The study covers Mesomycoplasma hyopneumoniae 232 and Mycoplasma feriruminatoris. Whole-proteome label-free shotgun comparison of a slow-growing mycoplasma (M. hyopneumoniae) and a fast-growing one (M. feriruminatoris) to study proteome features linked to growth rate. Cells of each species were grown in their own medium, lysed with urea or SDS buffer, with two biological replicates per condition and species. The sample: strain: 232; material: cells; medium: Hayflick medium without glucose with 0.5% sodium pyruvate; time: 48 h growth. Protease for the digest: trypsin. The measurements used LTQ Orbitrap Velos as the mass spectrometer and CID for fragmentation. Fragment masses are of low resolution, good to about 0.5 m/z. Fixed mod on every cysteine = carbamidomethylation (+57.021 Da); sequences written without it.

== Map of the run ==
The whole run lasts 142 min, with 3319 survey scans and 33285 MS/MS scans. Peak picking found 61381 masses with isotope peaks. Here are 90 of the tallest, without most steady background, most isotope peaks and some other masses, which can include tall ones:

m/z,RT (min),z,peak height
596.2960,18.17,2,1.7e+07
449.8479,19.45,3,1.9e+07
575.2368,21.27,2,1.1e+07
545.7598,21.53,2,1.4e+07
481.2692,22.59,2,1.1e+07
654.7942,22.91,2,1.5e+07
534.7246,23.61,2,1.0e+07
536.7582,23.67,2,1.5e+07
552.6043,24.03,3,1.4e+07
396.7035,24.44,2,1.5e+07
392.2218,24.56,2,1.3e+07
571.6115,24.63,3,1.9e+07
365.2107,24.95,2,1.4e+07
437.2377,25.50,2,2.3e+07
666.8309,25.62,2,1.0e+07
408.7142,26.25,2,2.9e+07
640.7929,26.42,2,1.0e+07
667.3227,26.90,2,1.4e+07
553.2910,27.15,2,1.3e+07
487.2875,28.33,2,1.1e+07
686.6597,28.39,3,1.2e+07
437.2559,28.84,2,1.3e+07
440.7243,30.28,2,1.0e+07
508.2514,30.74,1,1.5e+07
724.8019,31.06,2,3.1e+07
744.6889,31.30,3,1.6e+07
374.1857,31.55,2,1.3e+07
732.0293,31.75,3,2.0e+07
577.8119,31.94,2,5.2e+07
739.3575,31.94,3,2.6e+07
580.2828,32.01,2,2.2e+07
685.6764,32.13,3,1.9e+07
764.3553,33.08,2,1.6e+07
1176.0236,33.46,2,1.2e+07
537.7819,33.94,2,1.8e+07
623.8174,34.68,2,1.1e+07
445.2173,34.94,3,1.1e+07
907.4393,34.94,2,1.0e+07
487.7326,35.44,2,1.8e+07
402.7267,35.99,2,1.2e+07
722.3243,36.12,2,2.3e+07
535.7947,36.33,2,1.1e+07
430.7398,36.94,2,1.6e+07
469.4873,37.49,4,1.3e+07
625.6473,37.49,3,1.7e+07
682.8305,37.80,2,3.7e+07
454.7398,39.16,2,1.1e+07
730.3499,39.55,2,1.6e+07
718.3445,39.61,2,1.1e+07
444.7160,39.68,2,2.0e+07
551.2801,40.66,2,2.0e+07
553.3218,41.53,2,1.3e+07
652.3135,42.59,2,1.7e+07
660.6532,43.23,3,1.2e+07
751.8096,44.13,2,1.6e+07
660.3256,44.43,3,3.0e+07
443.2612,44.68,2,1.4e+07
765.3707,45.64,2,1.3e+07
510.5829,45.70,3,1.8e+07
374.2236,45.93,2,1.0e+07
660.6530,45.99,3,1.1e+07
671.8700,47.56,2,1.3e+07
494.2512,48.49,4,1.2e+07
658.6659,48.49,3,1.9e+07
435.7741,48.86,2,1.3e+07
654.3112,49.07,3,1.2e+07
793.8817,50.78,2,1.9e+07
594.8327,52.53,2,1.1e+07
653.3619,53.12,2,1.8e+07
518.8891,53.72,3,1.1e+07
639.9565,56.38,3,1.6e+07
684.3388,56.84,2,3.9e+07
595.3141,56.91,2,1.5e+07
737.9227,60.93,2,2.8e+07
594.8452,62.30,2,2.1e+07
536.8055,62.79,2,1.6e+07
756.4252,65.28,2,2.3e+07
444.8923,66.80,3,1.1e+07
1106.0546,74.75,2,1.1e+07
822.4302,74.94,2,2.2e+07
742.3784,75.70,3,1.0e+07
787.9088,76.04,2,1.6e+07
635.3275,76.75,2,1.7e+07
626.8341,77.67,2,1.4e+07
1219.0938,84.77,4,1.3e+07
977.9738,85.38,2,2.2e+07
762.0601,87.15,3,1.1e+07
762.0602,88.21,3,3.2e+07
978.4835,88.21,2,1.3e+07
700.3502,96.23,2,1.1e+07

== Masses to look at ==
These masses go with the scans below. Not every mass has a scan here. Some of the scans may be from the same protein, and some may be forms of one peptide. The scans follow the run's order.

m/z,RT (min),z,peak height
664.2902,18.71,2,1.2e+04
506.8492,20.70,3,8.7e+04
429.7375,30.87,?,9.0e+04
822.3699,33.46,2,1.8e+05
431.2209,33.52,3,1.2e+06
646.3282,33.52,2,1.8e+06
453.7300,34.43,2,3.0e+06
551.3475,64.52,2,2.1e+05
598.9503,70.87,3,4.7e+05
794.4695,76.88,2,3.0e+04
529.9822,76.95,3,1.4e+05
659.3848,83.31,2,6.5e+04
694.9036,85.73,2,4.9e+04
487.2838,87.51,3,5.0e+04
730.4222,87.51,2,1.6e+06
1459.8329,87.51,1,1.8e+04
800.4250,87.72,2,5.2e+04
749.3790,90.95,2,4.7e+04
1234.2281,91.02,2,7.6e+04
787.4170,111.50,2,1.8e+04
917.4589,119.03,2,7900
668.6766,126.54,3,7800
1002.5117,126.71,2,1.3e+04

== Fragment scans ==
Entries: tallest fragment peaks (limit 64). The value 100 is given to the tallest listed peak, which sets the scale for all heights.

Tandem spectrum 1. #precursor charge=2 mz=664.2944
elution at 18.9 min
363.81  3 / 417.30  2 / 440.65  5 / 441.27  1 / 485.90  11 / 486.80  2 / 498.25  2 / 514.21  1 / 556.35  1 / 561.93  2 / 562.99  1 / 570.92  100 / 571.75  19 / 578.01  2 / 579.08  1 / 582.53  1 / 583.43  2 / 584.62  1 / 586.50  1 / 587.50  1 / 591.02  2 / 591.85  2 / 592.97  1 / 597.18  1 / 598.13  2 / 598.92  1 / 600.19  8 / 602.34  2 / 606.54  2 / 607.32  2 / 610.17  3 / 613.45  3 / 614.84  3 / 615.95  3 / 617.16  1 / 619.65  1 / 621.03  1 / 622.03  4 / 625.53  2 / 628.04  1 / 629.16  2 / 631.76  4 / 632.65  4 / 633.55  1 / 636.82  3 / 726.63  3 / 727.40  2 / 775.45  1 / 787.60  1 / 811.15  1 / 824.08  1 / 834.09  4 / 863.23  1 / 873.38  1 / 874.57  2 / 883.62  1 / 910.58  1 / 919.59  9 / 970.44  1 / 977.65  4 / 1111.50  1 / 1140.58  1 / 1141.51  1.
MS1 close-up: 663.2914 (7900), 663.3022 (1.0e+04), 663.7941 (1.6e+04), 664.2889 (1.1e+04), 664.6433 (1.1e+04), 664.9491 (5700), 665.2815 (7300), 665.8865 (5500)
Best hit: not identified

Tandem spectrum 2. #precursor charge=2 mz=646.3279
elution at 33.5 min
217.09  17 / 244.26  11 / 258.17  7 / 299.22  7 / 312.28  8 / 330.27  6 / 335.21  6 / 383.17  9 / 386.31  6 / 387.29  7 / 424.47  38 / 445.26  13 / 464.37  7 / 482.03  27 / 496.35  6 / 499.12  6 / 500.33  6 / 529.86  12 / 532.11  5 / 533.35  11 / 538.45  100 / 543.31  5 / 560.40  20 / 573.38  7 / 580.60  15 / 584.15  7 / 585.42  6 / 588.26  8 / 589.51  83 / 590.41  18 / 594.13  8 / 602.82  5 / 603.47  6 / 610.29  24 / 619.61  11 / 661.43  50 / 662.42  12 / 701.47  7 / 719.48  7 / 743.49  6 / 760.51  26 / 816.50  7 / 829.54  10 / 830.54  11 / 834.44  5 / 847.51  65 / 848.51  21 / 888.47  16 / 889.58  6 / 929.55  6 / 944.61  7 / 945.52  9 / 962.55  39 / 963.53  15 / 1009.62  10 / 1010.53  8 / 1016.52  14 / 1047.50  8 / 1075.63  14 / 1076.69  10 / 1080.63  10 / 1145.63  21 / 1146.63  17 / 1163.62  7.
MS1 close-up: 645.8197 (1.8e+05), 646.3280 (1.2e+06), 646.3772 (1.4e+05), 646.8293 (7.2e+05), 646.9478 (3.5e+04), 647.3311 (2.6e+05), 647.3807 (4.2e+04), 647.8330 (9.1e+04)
Best hit: SELDSVTRQEK [0.99]
From: Uridine phosphorylase (deoD, Q601A5, Mesomycoplasma hyopneumoniae)
Peaks accounted for: 538.45 y9 2+, 847.51 y7, 661.43 y5, 962.55 y8, 424.47 y7 2+, 482.03 y8 2+, 760.51 y6, 848.51 y7 13C, 1145.63 b10, 560.40 y4, 1146.63 b10 13C, 217.09 b2, 888.47 b8, 963.53 y8 13C, 1075.63 y9, 1016.52 b9, 445.26 b4, 662.42 y5 13C, 830.54 y7-NH3, 1076.69 y9 13C, 829.54 y7-H2O, 945.52 y8-NH3, 312.28 b3-H2O, 944.61 y8-H2O, 573.38 b10 2+, 258.17 y2-H2O, 387.29 y3-NH3, 889.58 b8 13C, 743.49 y6-NH3, 330.27 b3, 386.31 y3-H2O, 602.82 y10 2+, 543.31 y4-NH3

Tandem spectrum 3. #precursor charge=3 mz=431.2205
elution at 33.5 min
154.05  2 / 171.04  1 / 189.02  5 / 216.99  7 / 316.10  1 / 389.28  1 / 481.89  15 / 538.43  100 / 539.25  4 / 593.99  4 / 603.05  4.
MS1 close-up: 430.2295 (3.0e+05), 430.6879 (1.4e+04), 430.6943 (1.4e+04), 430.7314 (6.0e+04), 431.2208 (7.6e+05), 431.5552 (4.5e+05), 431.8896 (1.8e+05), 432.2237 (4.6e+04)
The same neutral mass as scan 2, in a different charge state and at about the same time. The peaks in common include scan 2's b2, y8 2+, y9 2+ and y10 2+.
Best hit: SELDSVTRQEK [0.90]
From: Uridine phosphorylase (deoD, Q601A5, Mesomycoplasma hyopneumoniae)
Peaks accounted for: 538.43 y9 2+, 481.89 y8 2+, 216.99 b2, 189.02 a2, 593.99 y10-H2O 2+, 603.05 y10 2+

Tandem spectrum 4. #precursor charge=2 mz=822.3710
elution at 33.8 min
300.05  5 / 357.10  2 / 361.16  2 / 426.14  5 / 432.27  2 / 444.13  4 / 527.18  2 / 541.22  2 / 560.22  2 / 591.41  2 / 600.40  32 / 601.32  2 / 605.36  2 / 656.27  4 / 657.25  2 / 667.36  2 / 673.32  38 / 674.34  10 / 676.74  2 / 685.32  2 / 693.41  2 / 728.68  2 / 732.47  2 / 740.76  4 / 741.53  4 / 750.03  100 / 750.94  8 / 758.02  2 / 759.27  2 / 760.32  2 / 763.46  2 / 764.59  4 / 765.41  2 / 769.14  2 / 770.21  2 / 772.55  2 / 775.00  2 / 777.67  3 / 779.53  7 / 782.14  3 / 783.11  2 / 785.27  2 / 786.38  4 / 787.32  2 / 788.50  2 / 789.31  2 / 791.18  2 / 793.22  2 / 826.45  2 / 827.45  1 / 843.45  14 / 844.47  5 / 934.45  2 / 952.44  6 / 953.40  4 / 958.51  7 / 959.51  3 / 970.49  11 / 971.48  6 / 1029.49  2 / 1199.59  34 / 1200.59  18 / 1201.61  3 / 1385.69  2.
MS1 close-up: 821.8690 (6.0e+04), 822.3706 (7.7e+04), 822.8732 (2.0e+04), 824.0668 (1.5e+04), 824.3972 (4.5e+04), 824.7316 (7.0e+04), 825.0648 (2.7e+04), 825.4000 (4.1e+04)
Best hit: no confident match

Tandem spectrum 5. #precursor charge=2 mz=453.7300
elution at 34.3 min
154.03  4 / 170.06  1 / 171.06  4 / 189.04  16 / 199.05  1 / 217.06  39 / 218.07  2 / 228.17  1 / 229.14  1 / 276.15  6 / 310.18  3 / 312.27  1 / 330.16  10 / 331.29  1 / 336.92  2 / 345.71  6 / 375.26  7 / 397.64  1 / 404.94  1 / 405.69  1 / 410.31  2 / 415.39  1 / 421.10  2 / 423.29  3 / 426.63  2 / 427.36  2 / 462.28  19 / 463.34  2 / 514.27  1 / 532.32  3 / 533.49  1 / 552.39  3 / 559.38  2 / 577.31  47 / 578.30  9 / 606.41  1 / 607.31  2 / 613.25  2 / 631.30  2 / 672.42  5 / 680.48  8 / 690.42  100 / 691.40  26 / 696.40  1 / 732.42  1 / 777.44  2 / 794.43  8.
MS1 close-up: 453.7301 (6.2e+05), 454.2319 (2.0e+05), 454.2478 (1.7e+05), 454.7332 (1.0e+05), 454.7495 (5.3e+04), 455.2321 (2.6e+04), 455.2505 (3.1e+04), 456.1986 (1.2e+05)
Compared with scan 2, this peptide measures about 385.20 Da lighter. Recurring here: that scan's b2 and b3. Moved by the same mass: scan 2's y5 to 276.15 (y2 here), y6 to 375.26 (y3 here), y7 to 462.28 (y4 here), y8 to 577.31 (y5 here), y9 to 690.42 (y6 here).
Best hit: SELDSVTR [0.99]
From: Uridine phosphorylase (deoD, Q601A5, Mesomycoplasma hyopneumoniae)
Peaks accounted for: 690.42 y6, 577.31 y5, 217.06 b2, 691.40 y6 13C, 462.28 y4, 189.04 a2, 330.16 b3, 578.30 y5 13C, 375.26 y3, 276.15 y2, 345.71 y6 2+, 672.42 y6-H2O, 532.32 b5, 559.38 y5-H2O, 463.34 y4 13C, 533.49 b5 13C

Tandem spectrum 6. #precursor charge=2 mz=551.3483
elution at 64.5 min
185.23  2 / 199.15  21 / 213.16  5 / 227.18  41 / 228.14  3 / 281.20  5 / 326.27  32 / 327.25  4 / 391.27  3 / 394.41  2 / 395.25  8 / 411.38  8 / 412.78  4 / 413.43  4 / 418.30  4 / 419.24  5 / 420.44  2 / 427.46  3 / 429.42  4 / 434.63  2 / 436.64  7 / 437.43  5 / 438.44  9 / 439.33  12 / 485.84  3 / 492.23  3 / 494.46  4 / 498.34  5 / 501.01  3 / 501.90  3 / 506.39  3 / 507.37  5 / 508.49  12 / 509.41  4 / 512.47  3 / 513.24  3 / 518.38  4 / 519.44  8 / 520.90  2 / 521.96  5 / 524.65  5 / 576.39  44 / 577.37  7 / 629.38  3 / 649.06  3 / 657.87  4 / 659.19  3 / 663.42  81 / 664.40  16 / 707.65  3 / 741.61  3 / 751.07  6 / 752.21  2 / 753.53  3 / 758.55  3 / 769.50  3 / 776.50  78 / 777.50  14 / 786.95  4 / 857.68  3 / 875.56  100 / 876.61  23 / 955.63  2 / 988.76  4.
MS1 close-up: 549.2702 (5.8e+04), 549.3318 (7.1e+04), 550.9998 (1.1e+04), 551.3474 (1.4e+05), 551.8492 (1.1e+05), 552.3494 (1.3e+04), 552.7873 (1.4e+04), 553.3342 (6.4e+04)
Best hit: ILVISGTSLAK [0.99]
From: 5-dehydro-2-deoxygluconokinase (iolC, Q601P9, Mesomycoplasma hyopneumoniae)
Peaks accounted for: 875.56 y9, 663.42 y7, 776.50 y8, 576.39 y6, 227.18 b2, 326.27 b3, 876.61 y9 13C, 199.15 a2, 664.40 y7 13C, 777.50 y8 13C, 439.33 b4, 508.49 b5-H2O, 438.44 y9 2+, 411.38 a4, 519.44 y5, 577.37 y6 13C, 418.30 y4, 509.41 b5-H2O 13C, 753.53 b8-H2O, 758.55 y8-H2O, 955.63 b10

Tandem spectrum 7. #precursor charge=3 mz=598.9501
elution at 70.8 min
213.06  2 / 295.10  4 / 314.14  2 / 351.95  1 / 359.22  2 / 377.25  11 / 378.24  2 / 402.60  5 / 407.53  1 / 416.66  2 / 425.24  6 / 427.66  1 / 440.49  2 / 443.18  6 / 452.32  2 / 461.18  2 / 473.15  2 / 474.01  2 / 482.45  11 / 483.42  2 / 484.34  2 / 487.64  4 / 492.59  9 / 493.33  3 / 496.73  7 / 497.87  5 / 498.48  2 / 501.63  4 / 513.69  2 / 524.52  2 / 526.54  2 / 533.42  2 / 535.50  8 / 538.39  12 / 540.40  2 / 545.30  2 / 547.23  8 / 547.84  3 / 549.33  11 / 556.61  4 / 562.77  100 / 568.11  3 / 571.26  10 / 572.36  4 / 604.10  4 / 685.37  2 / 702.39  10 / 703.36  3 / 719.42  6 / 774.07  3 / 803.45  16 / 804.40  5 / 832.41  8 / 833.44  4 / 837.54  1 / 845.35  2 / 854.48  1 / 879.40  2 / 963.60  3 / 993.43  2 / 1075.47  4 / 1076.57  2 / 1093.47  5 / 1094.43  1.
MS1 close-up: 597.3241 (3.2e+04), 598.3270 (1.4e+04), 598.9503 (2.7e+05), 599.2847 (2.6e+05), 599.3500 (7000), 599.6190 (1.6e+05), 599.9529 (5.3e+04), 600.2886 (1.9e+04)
Best hit: none found

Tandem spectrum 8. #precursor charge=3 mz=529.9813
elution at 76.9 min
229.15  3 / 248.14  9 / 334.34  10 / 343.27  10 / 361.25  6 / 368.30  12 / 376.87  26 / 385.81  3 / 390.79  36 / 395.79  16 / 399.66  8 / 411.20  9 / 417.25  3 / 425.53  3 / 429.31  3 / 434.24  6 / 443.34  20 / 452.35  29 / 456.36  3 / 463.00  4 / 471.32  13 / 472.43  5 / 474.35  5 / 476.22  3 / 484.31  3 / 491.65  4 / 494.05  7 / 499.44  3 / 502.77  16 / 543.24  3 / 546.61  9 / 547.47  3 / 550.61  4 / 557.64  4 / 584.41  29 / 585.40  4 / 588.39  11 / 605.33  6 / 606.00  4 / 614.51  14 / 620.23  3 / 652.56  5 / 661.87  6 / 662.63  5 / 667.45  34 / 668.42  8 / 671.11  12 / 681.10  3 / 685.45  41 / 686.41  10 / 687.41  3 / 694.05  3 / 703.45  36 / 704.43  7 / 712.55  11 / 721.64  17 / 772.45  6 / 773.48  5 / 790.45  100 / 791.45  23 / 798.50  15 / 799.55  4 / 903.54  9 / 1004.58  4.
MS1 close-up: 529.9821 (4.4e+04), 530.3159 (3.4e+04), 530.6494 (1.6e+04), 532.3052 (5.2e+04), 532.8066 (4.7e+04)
Best hit: KAASILTISDNLITK [0.99]
From: Uridine phosphorylase (deoD, Q601A5, Mesomycoplasma hyopneumoniae)
Peaks accounted for: 790.45 y7, 685.45 b7, 390.79 b8-H2O 2+, 703.45 y6, 667.45 b7-H2O, 584.41 b6, 452.35 y8 2+, 791.45 y7 13C, 721.64 b14 2+ or y14-H2O 2+, 502.77 y9 2+, 395.79 y7 2+, 798.50 b8, 614.51 b12 2+, 471.32 b5, 671.11 b13 2+, 712.55 b14-H2O 2+, 588.39 y5, 334.34 b7-H2O 2+, 343.27 b7 2+ or y3-H2O, 248.14 y2, 903.54 y8, 399.66 b8 2+, 704.43 y6 13C, 772.45 y7-H2O, 361.25 y3, 472.43 b5 13C, 474.35 y4, 1004.58 y9, 585.40 b6 13C, 799.55 b8 13C, 456.36 y4-H2O

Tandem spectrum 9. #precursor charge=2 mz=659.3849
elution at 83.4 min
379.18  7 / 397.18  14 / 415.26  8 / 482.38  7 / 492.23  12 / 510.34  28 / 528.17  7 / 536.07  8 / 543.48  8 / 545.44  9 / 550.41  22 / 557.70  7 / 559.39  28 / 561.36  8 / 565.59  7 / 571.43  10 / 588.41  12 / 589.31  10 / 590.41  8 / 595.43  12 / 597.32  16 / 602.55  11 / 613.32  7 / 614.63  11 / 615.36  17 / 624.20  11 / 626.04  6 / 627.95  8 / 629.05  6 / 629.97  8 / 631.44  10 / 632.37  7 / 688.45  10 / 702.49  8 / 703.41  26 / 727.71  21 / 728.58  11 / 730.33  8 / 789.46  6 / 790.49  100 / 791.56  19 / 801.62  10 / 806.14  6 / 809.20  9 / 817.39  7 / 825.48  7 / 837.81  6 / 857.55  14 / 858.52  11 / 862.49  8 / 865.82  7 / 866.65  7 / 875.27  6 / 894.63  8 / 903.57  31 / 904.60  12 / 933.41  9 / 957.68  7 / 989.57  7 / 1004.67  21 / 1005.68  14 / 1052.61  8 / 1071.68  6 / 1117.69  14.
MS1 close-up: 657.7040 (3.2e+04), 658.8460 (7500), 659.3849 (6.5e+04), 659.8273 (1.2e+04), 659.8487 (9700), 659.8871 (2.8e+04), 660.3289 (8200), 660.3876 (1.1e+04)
Relative to scan 8, the neutral mass is about 270.17 Da lighter. Shared peaks include scan 8's y5, y6, y7, y8 and y9. Shifted by that mass: scan 8's b7 to 415.26 (b4 here).
Best hit: SILTISDNLITK [0.99]
From: Uridine phosphorylase (deoD, Q601A5, Mesomycoplasma hyopneumoniae)
Peaks accounted for: 790.49 y7, 903.57 y8, 559.39 y10 2+, 510.34 b5-H2O, 703.41 y6, 1004.67 y9, 791.56 y7 13C, 615.36 b6, 597.32 b6-H2O, 1117.69 y10, 1005.68 y9 13C, 904.60 y8 13C, 588.41 y5, 415.26 b4, 1052.61 b10-H2O, 730.33 b7, 957.68 b9

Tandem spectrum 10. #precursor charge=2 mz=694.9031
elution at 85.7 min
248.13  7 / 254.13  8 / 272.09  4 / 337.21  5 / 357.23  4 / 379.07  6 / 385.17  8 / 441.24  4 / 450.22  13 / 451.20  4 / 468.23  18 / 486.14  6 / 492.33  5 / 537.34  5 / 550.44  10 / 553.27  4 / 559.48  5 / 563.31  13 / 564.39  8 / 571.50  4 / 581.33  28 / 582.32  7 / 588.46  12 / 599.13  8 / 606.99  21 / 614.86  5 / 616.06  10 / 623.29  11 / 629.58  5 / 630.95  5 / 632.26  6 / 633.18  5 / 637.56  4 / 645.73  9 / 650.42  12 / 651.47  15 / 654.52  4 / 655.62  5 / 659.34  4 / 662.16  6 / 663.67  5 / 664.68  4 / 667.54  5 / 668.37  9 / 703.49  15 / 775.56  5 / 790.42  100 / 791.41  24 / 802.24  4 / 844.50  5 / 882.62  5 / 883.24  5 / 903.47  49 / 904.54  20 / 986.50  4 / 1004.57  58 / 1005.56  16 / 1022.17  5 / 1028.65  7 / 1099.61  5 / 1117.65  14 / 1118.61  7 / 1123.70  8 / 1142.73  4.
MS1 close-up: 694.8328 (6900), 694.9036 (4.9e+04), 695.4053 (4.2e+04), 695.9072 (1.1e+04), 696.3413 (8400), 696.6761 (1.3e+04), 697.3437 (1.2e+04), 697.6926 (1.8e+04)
Compared with scan 9, the neutral mass is about 71.04 Da heavier. The peaks in common include that scan's y5, y6, y7, y8, y9, y10 and y10 2+. Shifted by that mass: that scan's b9 to 1028.65 (b10 here).
Best hit: ASILTISDNLITK [0.99]
From: Uridine phosphorylase (deoD, Q601A5, Mesomycoplasma hyopneumoniae)
Peaks accounted for: 790.42 y7, 1004.57 y9, 903.47 y8, 581.33 b6-H2O, 791.41 y7 13C, 606.99 y11-H2O 2+, 904.54 y8 13C, 468.23 b5-H2O, 1005.56 y9 13C, 703.49 y6, 1117.65 y10, 650.42 y12-H2O 2+, 588.46 y5, 550.44 y10-H2O 2+, 616.06 y11 2+, 668.37 b7-H2O, 254.13 b3-H2O, 385.17 b4, 599.13 b6, 1123.70 b11-H2O, 582.32 b6-H2O 13C, 1118.61 y10 13C, 248.13 y2, 1028.65 b10, 1099.61 y10-H2O, 559.48 y10 2+, 272.09 b3, 659.34 y12 2+, 986.50 y9-H2O, 357.23 a4

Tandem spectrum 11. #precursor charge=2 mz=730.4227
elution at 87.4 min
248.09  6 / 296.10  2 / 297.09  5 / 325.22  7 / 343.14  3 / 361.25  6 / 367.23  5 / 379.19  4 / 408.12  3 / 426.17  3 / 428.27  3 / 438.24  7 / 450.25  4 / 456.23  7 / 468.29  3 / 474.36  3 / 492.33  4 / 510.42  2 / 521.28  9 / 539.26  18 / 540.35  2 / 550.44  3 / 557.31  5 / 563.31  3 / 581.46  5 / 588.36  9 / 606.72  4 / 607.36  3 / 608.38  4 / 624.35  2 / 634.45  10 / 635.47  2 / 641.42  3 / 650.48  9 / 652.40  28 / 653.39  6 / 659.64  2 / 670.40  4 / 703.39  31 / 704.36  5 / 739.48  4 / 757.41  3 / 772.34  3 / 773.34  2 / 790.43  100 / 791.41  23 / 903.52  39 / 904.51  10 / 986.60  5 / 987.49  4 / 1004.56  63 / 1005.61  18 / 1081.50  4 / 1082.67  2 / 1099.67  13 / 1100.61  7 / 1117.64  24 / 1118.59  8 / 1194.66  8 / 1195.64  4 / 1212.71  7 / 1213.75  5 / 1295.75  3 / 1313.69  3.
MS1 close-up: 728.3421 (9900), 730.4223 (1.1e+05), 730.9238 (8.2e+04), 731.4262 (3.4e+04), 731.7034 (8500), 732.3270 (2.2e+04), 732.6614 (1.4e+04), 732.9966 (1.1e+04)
Compared with scan 10, the neutral mass is about 71.04 Da heavier. Shared peaks include that scan's y2, y5, y6, y7, y8, y9 and y10. Moved by the same mass: scan 10's b6 to 670.40 (b7 here).
Best hit: AASILTISDNLITK [0.99]
From: Uridine phosphorylase (deoD, Q601A5, Mesomycoplasma hyopneumoniae)
Peaks accounted for: 790.43 y7, 1004.56 y9, 903.52 y8, 703.39 y6, 652.40 b7-H2O, 1117.64 y10, 791.41 y7 13C, 1005.61 y9 13C, 539.26 b6-H2O, 1099.67 b11 or y10-H2O, 904.51 y8 13C, 588.36 y5, 650.48 y12-H2O 2+, 1194.66 b12-H2O, 1118.59 y10 13C, 438.24 b5-H2O, 325.22 b4-H2O, 653.39 b7-H2O 13C, 361.25 y3, 248.09 y2, 557.31 b6, 704.36 y6 13C, 670.40 b7, 1081.50 b11-H2O, 739.48 b8-H2O, 474.36 y4, 428.27 a5, 1295.75 b13-H2O, 1313.69 b13, 772.34 y7-H2O, 757.41 b8

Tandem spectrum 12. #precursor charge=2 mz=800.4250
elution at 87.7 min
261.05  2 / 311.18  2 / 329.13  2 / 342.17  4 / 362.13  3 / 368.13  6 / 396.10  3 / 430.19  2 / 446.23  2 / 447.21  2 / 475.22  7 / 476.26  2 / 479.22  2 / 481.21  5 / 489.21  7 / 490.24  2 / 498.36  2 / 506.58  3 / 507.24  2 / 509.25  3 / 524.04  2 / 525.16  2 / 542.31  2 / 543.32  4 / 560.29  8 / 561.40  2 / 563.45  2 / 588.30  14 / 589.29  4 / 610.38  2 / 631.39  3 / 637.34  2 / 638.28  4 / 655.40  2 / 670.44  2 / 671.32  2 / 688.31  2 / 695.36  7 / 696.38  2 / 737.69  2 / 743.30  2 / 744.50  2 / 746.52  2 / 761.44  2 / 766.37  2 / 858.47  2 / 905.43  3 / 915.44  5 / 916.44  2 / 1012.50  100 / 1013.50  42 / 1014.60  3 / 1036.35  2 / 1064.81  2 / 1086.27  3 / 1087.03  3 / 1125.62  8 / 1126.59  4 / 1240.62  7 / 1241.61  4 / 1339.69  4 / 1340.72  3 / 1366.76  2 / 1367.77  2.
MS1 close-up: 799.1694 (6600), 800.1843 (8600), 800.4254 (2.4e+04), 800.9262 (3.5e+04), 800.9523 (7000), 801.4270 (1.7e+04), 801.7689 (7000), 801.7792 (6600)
Best hit: LFVDLPGYGYAAVSK [0.99]
From: Probable GTP-binding protein EngB (engB, Q600K7, Mesomycoplasma hyopneumoniae)
Peaks accounted for: 1012.50 y10, 1013.50 y10 13C, 588.30 b5, 1125.62 y11, 560.29 a5, 1240.62 y12, 695.36 y7, 915.44 y9, 1241.61 y12 13C, 638.28 y6, 342.17 b3-H2O, 1339.69 y13, 589.29 b5 13C, 1126.59 y11 13C, 905.43 b8, 1340.72 y13 13C, 1366.76 b13, 261.05 b2, 696.38 y7 13C, 858.47 y8, 1367.77 b13 13C, 916.44 y9 13C, 670.44 y13 2+

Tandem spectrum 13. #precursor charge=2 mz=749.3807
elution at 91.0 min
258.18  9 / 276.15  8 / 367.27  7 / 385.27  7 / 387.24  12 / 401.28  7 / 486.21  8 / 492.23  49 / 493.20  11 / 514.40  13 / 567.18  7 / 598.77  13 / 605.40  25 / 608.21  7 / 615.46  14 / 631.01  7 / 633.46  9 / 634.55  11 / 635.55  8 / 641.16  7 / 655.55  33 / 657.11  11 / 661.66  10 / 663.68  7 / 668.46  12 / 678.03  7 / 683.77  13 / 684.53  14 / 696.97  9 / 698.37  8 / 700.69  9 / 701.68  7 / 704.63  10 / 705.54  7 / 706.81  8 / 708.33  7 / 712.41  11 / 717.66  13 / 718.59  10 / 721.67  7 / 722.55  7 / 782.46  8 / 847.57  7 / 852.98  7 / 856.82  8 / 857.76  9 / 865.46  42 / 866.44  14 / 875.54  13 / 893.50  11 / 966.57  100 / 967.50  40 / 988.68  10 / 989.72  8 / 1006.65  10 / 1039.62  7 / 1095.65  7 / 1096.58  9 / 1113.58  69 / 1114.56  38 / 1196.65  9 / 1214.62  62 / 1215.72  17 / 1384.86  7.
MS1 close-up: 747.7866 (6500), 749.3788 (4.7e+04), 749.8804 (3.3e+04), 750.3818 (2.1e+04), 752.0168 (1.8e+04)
Best hit: LGLTFTEMLSEEK [0.99]
From: 5-dehydro-2-deoxygluconokinase (iolC, Q601P9, Mesomycoplasma hyopneumoniae)
Peaks accounted for: 966.57 y8, 1113.58 y9, 1214.62 y10, 492.23 y4, 865.46 y7, 967.50 y8 13C, 1114.56 y9 13C, 655.55 y11-H2O 2+, 605.40 y5, 1215.72 y10 13C, 866.44 y7 13C, 615.46 b6-H2O, 875.54 b8-H2O, 514.40 b5-H2O, 387.24 y3-H2O, 893.50 b8, 493.20 y4 13C, 1006.65 b9, 633.46 b6, 1196.65 y10-H2O, 258.18 y2-H2O, 1096.58 y9-NH3, 276.15 y2, 1384.86 y12, 385.27 b4, 1095.65 y9-H2O, 367.27 b4-H2O, 847.57 y7-H2O

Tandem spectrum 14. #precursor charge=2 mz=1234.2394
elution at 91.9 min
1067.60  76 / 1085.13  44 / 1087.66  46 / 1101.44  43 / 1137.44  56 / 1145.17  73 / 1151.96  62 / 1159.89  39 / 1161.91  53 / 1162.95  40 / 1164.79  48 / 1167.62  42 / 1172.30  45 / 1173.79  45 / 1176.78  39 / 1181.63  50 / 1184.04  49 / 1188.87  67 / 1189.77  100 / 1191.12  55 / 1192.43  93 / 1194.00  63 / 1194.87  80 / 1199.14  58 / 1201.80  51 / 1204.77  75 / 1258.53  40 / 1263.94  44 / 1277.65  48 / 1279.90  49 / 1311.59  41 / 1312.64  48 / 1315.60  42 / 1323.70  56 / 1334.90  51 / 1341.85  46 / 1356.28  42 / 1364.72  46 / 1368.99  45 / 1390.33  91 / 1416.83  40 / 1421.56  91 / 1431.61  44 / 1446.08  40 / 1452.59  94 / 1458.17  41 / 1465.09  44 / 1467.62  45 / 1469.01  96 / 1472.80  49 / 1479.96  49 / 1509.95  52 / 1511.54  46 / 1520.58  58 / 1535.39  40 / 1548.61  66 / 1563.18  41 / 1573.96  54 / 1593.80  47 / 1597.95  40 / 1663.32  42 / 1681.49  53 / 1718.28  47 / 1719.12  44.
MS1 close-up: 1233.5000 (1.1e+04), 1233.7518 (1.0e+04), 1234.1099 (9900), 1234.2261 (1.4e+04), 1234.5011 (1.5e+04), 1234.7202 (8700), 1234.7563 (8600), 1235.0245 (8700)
Best hit: none found

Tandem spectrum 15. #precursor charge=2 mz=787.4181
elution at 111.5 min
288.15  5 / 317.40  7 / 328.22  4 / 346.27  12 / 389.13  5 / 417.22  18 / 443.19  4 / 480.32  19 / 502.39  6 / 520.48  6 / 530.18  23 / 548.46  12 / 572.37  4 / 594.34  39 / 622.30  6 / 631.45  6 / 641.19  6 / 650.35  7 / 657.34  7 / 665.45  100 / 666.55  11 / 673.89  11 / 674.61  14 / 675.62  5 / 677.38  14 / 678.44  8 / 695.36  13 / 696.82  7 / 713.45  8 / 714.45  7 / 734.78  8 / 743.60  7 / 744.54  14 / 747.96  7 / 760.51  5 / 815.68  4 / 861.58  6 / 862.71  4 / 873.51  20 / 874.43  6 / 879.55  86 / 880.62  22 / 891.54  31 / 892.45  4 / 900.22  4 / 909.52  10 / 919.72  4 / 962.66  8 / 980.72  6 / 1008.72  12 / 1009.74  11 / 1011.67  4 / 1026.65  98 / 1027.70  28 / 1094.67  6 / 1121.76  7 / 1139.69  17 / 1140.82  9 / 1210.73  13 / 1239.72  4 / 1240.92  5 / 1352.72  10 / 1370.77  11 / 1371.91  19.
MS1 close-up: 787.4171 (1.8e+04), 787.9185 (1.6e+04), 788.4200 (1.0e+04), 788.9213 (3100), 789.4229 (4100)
Best hit: ESFALFTIANYLGK [0.99]
From: Uridine phosphorylase (deoD, Q601A5, Mesomycoplasma hyopneumoniae)
Peaks accounted for: 665.45 y6, 1026.65 y9, 879.55 y8, 594.34 y5, 891.54 b8-H2O, 1027.70 y9 13C, 530.18 b5-H2O, 880.62 y8 13C, 480.32 y4, 417.22 b4-H2O, 1139.69 y10, 677.38 b6-H2O, 695.36 b6, 1210.73 y11, 548.46 b5, 346.27 b3-H2O, 1370.77 b12, 666.55 y6 13C, 909.52 b8, 1352.72 b12-H2O, 1140.82 y10 13C, 962.66 b9-H2O, 678.44 b6-H2O 13C, 317.40 y3, 1121.76 y10-H2O, 861.58 y8-H2O, 1094.67 b10, 760.51 y7-H2O, 1239.72 b11-H2O, 892.45 b8-H2O 13C

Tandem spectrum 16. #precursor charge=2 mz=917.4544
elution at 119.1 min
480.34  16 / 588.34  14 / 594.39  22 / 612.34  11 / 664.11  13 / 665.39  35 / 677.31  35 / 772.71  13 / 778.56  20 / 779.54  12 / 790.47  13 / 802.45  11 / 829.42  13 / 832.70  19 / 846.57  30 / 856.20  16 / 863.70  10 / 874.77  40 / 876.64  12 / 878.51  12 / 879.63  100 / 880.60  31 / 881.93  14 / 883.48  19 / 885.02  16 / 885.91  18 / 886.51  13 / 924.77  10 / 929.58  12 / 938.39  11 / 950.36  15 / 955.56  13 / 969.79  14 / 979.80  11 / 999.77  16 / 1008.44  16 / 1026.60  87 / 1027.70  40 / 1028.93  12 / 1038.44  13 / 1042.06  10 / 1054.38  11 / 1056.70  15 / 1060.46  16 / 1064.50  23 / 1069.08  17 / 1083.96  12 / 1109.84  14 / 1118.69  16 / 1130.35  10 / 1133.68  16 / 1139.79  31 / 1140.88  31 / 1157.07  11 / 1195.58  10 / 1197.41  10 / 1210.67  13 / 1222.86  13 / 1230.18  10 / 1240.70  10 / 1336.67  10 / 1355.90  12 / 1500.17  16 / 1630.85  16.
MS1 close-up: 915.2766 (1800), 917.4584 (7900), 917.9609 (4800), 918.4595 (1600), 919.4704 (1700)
Relative to scan 15, the neutral mass is about 260.07 Da heavier. The peaks in common include scan 15's y4, y5, y6, y8, y9, y10 and y11. Moved by the same mass: scan 15's b6 to 955.56 (b8 here), b12 to 1630.85 (b14 here).
Best hit: EMESFALFTIANYLGK [0.99]
From: Uridine phosphorylase (deoD, Q601A5, Mesomycoplasma hyopneumoniae)
Peaks accounted for: 879.63 y8, 1026.60 y9, 1027.70 y9 13C, 677.31 b6-H2O, 665.39 y6, 1139.79 y10, 880.60 y8 13C, 594.39 y5, 778.56 y7, 1630.85 b14, 480.34 y4, 1038.44 b9-H2O, 790.47 b7-H2O, 1210.67 y11, 955.56 b8, 779.54 y7 13C, 1240.70 b11, 1336.67 b12-H2O

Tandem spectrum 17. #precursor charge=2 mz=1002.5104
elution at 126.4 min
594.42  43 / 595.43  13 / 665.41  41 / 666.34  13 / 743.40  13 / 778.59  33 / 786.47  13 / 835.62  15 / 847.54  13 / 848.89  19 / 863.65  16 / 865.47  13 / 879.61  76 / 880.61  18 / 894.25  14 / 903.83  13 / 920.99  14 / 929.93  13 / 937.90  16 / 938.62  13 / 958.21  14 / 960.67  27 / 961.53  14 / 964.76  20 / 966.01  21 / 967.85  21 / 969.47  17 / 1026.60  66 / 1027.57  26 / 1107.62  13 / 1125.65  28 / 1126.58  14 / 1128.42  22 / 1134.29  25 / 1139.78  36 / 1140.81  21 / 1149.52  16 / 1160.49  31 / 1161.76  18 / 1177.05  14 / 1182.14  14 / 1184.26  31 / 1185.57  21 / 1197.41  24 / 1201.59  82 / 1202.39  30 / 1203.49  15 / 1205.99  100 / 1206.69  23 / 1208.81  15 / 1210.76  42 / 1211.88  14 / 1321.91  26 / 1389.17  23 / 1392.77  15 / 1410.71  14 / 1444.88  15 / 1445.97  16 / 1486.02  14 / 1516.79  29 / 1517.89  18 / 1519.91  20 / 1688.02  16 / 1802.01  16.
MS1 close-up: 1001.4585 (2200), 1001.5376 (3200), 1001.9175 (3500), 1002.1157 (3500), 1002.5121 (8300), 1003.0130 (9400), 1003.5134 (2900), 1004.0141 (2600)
Against scan 16, this peptide measures about 170.11 Da heavier. The peaks in common include that scan's y5, y6, y7, y8, y9, y10 and y11. Moved by the same mass: scan 16's b8 to 1125.65 (b10 here), b11 to 1410.71 (b13 here).
Best hit: AVEMESFALFTIANYLGK [0.99]
From: Uridine phosphorylase (deoD, Q601A5, Mesomycoplasma hyopneumoniae)
Peaks accounted for: 879.61 y8, 1026.60 y9, 594.42 y5, 1210.76 y11, 665.41 y6, 1139.78 y10, 778.59 y7, 1125.65 b10, 1027.57 y9 13C, 1140.81 y10 13C, 880.61 y8 13C, 1445.97 y13 13C, 1688.02 b15 or y15-NH3, 1444.88 y13, 1392.77 b13-H2O, 1126.58 b10 13C, 1211.88 y11 13C, 1410.71 b13, 865.47 b8, 666.34 y6 13C, 1107.62 b10-H2O, 847.54 b8-H2O, 595.43 y5 13C

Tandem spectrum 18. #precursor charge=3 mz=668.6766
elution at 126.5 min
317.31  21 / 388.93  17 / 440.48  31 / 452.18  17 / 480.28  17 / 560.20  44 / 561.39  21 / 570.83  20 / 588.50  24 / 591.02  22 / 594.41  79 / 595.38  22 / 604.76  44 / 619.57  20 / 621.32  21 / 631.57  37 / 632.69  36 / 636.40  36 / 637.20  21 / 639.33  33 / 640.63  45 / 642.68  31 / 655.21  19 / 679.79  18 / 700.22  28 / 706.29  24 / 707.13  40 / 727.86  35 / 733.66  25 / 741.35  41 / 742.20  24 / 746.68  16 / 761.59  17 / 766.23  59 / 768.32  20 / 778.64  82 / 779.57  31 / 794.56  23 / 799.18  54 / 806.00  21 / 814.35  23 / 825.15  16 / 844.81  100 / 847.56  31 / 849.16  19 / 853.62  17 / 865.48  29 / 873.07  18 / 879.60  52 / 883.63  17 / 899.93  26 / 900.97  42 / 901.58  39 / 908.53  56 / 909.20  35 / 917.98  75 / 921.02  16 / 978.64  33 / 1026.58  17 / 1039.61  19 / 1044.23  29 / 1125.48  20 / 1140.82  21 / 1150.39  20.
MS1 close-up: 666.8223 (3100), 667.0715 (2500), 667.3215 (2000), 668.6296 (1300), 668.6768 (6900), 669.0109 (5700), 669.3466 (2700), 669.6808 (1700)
The same neutral mass as scan 17, at another charge and at about the same time. Recurring here: that scan's b8, b10, y5, y7, y8 and y9.
Best hit: AVEMESFALFTIANYLGK [0.99]
From: Uridine phosphorylase (deoD, Q601A5, Mesomycoplasma hyopneumoniae)
Peaks accounted for: 844.81 b15 2+, 778.64 y7, 594.41 y5, 879.60 y8, 560.20 b5, 900.97 b16 2+, 978.64 b9, 440.48 y8 2+, 779.57 y7 13C, 865.48 b8, 706.29 b13 2+, 794.56 b7, 595.38 y5 13C, 561.39 b5 13C, 317.31 y3, 1125.48 b10, 679.79 y12 2+, 1026.58 y9, 761.59 y7-NH3, 480.28 y4

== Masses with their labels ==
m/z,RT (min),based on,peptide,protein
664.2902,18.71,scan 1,no label,-
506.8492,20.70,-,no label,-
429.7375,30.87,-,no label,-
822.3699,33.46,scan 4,no label,-
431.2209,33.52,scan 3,SELDSVTRQEK,deoD
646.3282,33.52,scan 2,SELDSVTRQEK,deoD
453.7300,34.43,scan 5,SELDSVTR,deoD
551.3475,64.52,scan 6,ILVISGTSLAK,iolC
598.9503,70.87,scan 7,no label,-
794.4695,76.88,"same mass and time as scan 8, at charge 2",KAASILTISDNLITK,deoD
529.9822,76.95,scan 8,KAASILTISDNLITK,deoD
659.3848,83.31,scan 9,SILTISDNLITK,deoD
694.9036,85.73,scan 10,ASILTISDNLITK,deoD
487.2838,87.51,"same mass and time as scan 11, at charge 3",AASILTISDNLITK,deoD
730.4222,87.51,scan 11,AASILTISDNLITK,deoD
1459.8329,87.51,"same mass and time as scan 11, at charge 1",AASILTISDNLITK,deoD
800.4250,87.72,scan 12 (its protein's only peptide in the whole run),LFVDLPGYGYAAVSK,engB (rests on one peptide)
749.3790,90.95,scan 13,LGLTFTEMLSEEK,iolC
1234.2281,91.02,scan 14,no label,-
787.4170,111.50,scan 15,ESFALFTIANYLGK,deoD
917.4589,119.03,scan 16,EMESFALFTIANYLGK,deoD
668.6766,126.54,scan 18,AVEMESFALFTIANYLGK,deoD
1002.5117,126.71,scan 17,AVEMESFALFTIANYLGK,deoD

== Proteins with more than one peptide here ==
- Scans 2, 3, 5, 8, 9, 10, 11, 15, 16, 17 and 18: 9 peptides of Uridine phosphorylase (deoD, Q601A5, Mesomycoplasma hyopneumoniae). These scans cover residues 177-220 of its 232 residues.
- Scans 6 and 13: 2 peptides of 5-dehydro-2-deoxygluconokinase (iolC, Q601P9, Mesomycoplasma hyopneumoniae). These scans cover residues 91-103 and 133-143 of its 338 residues.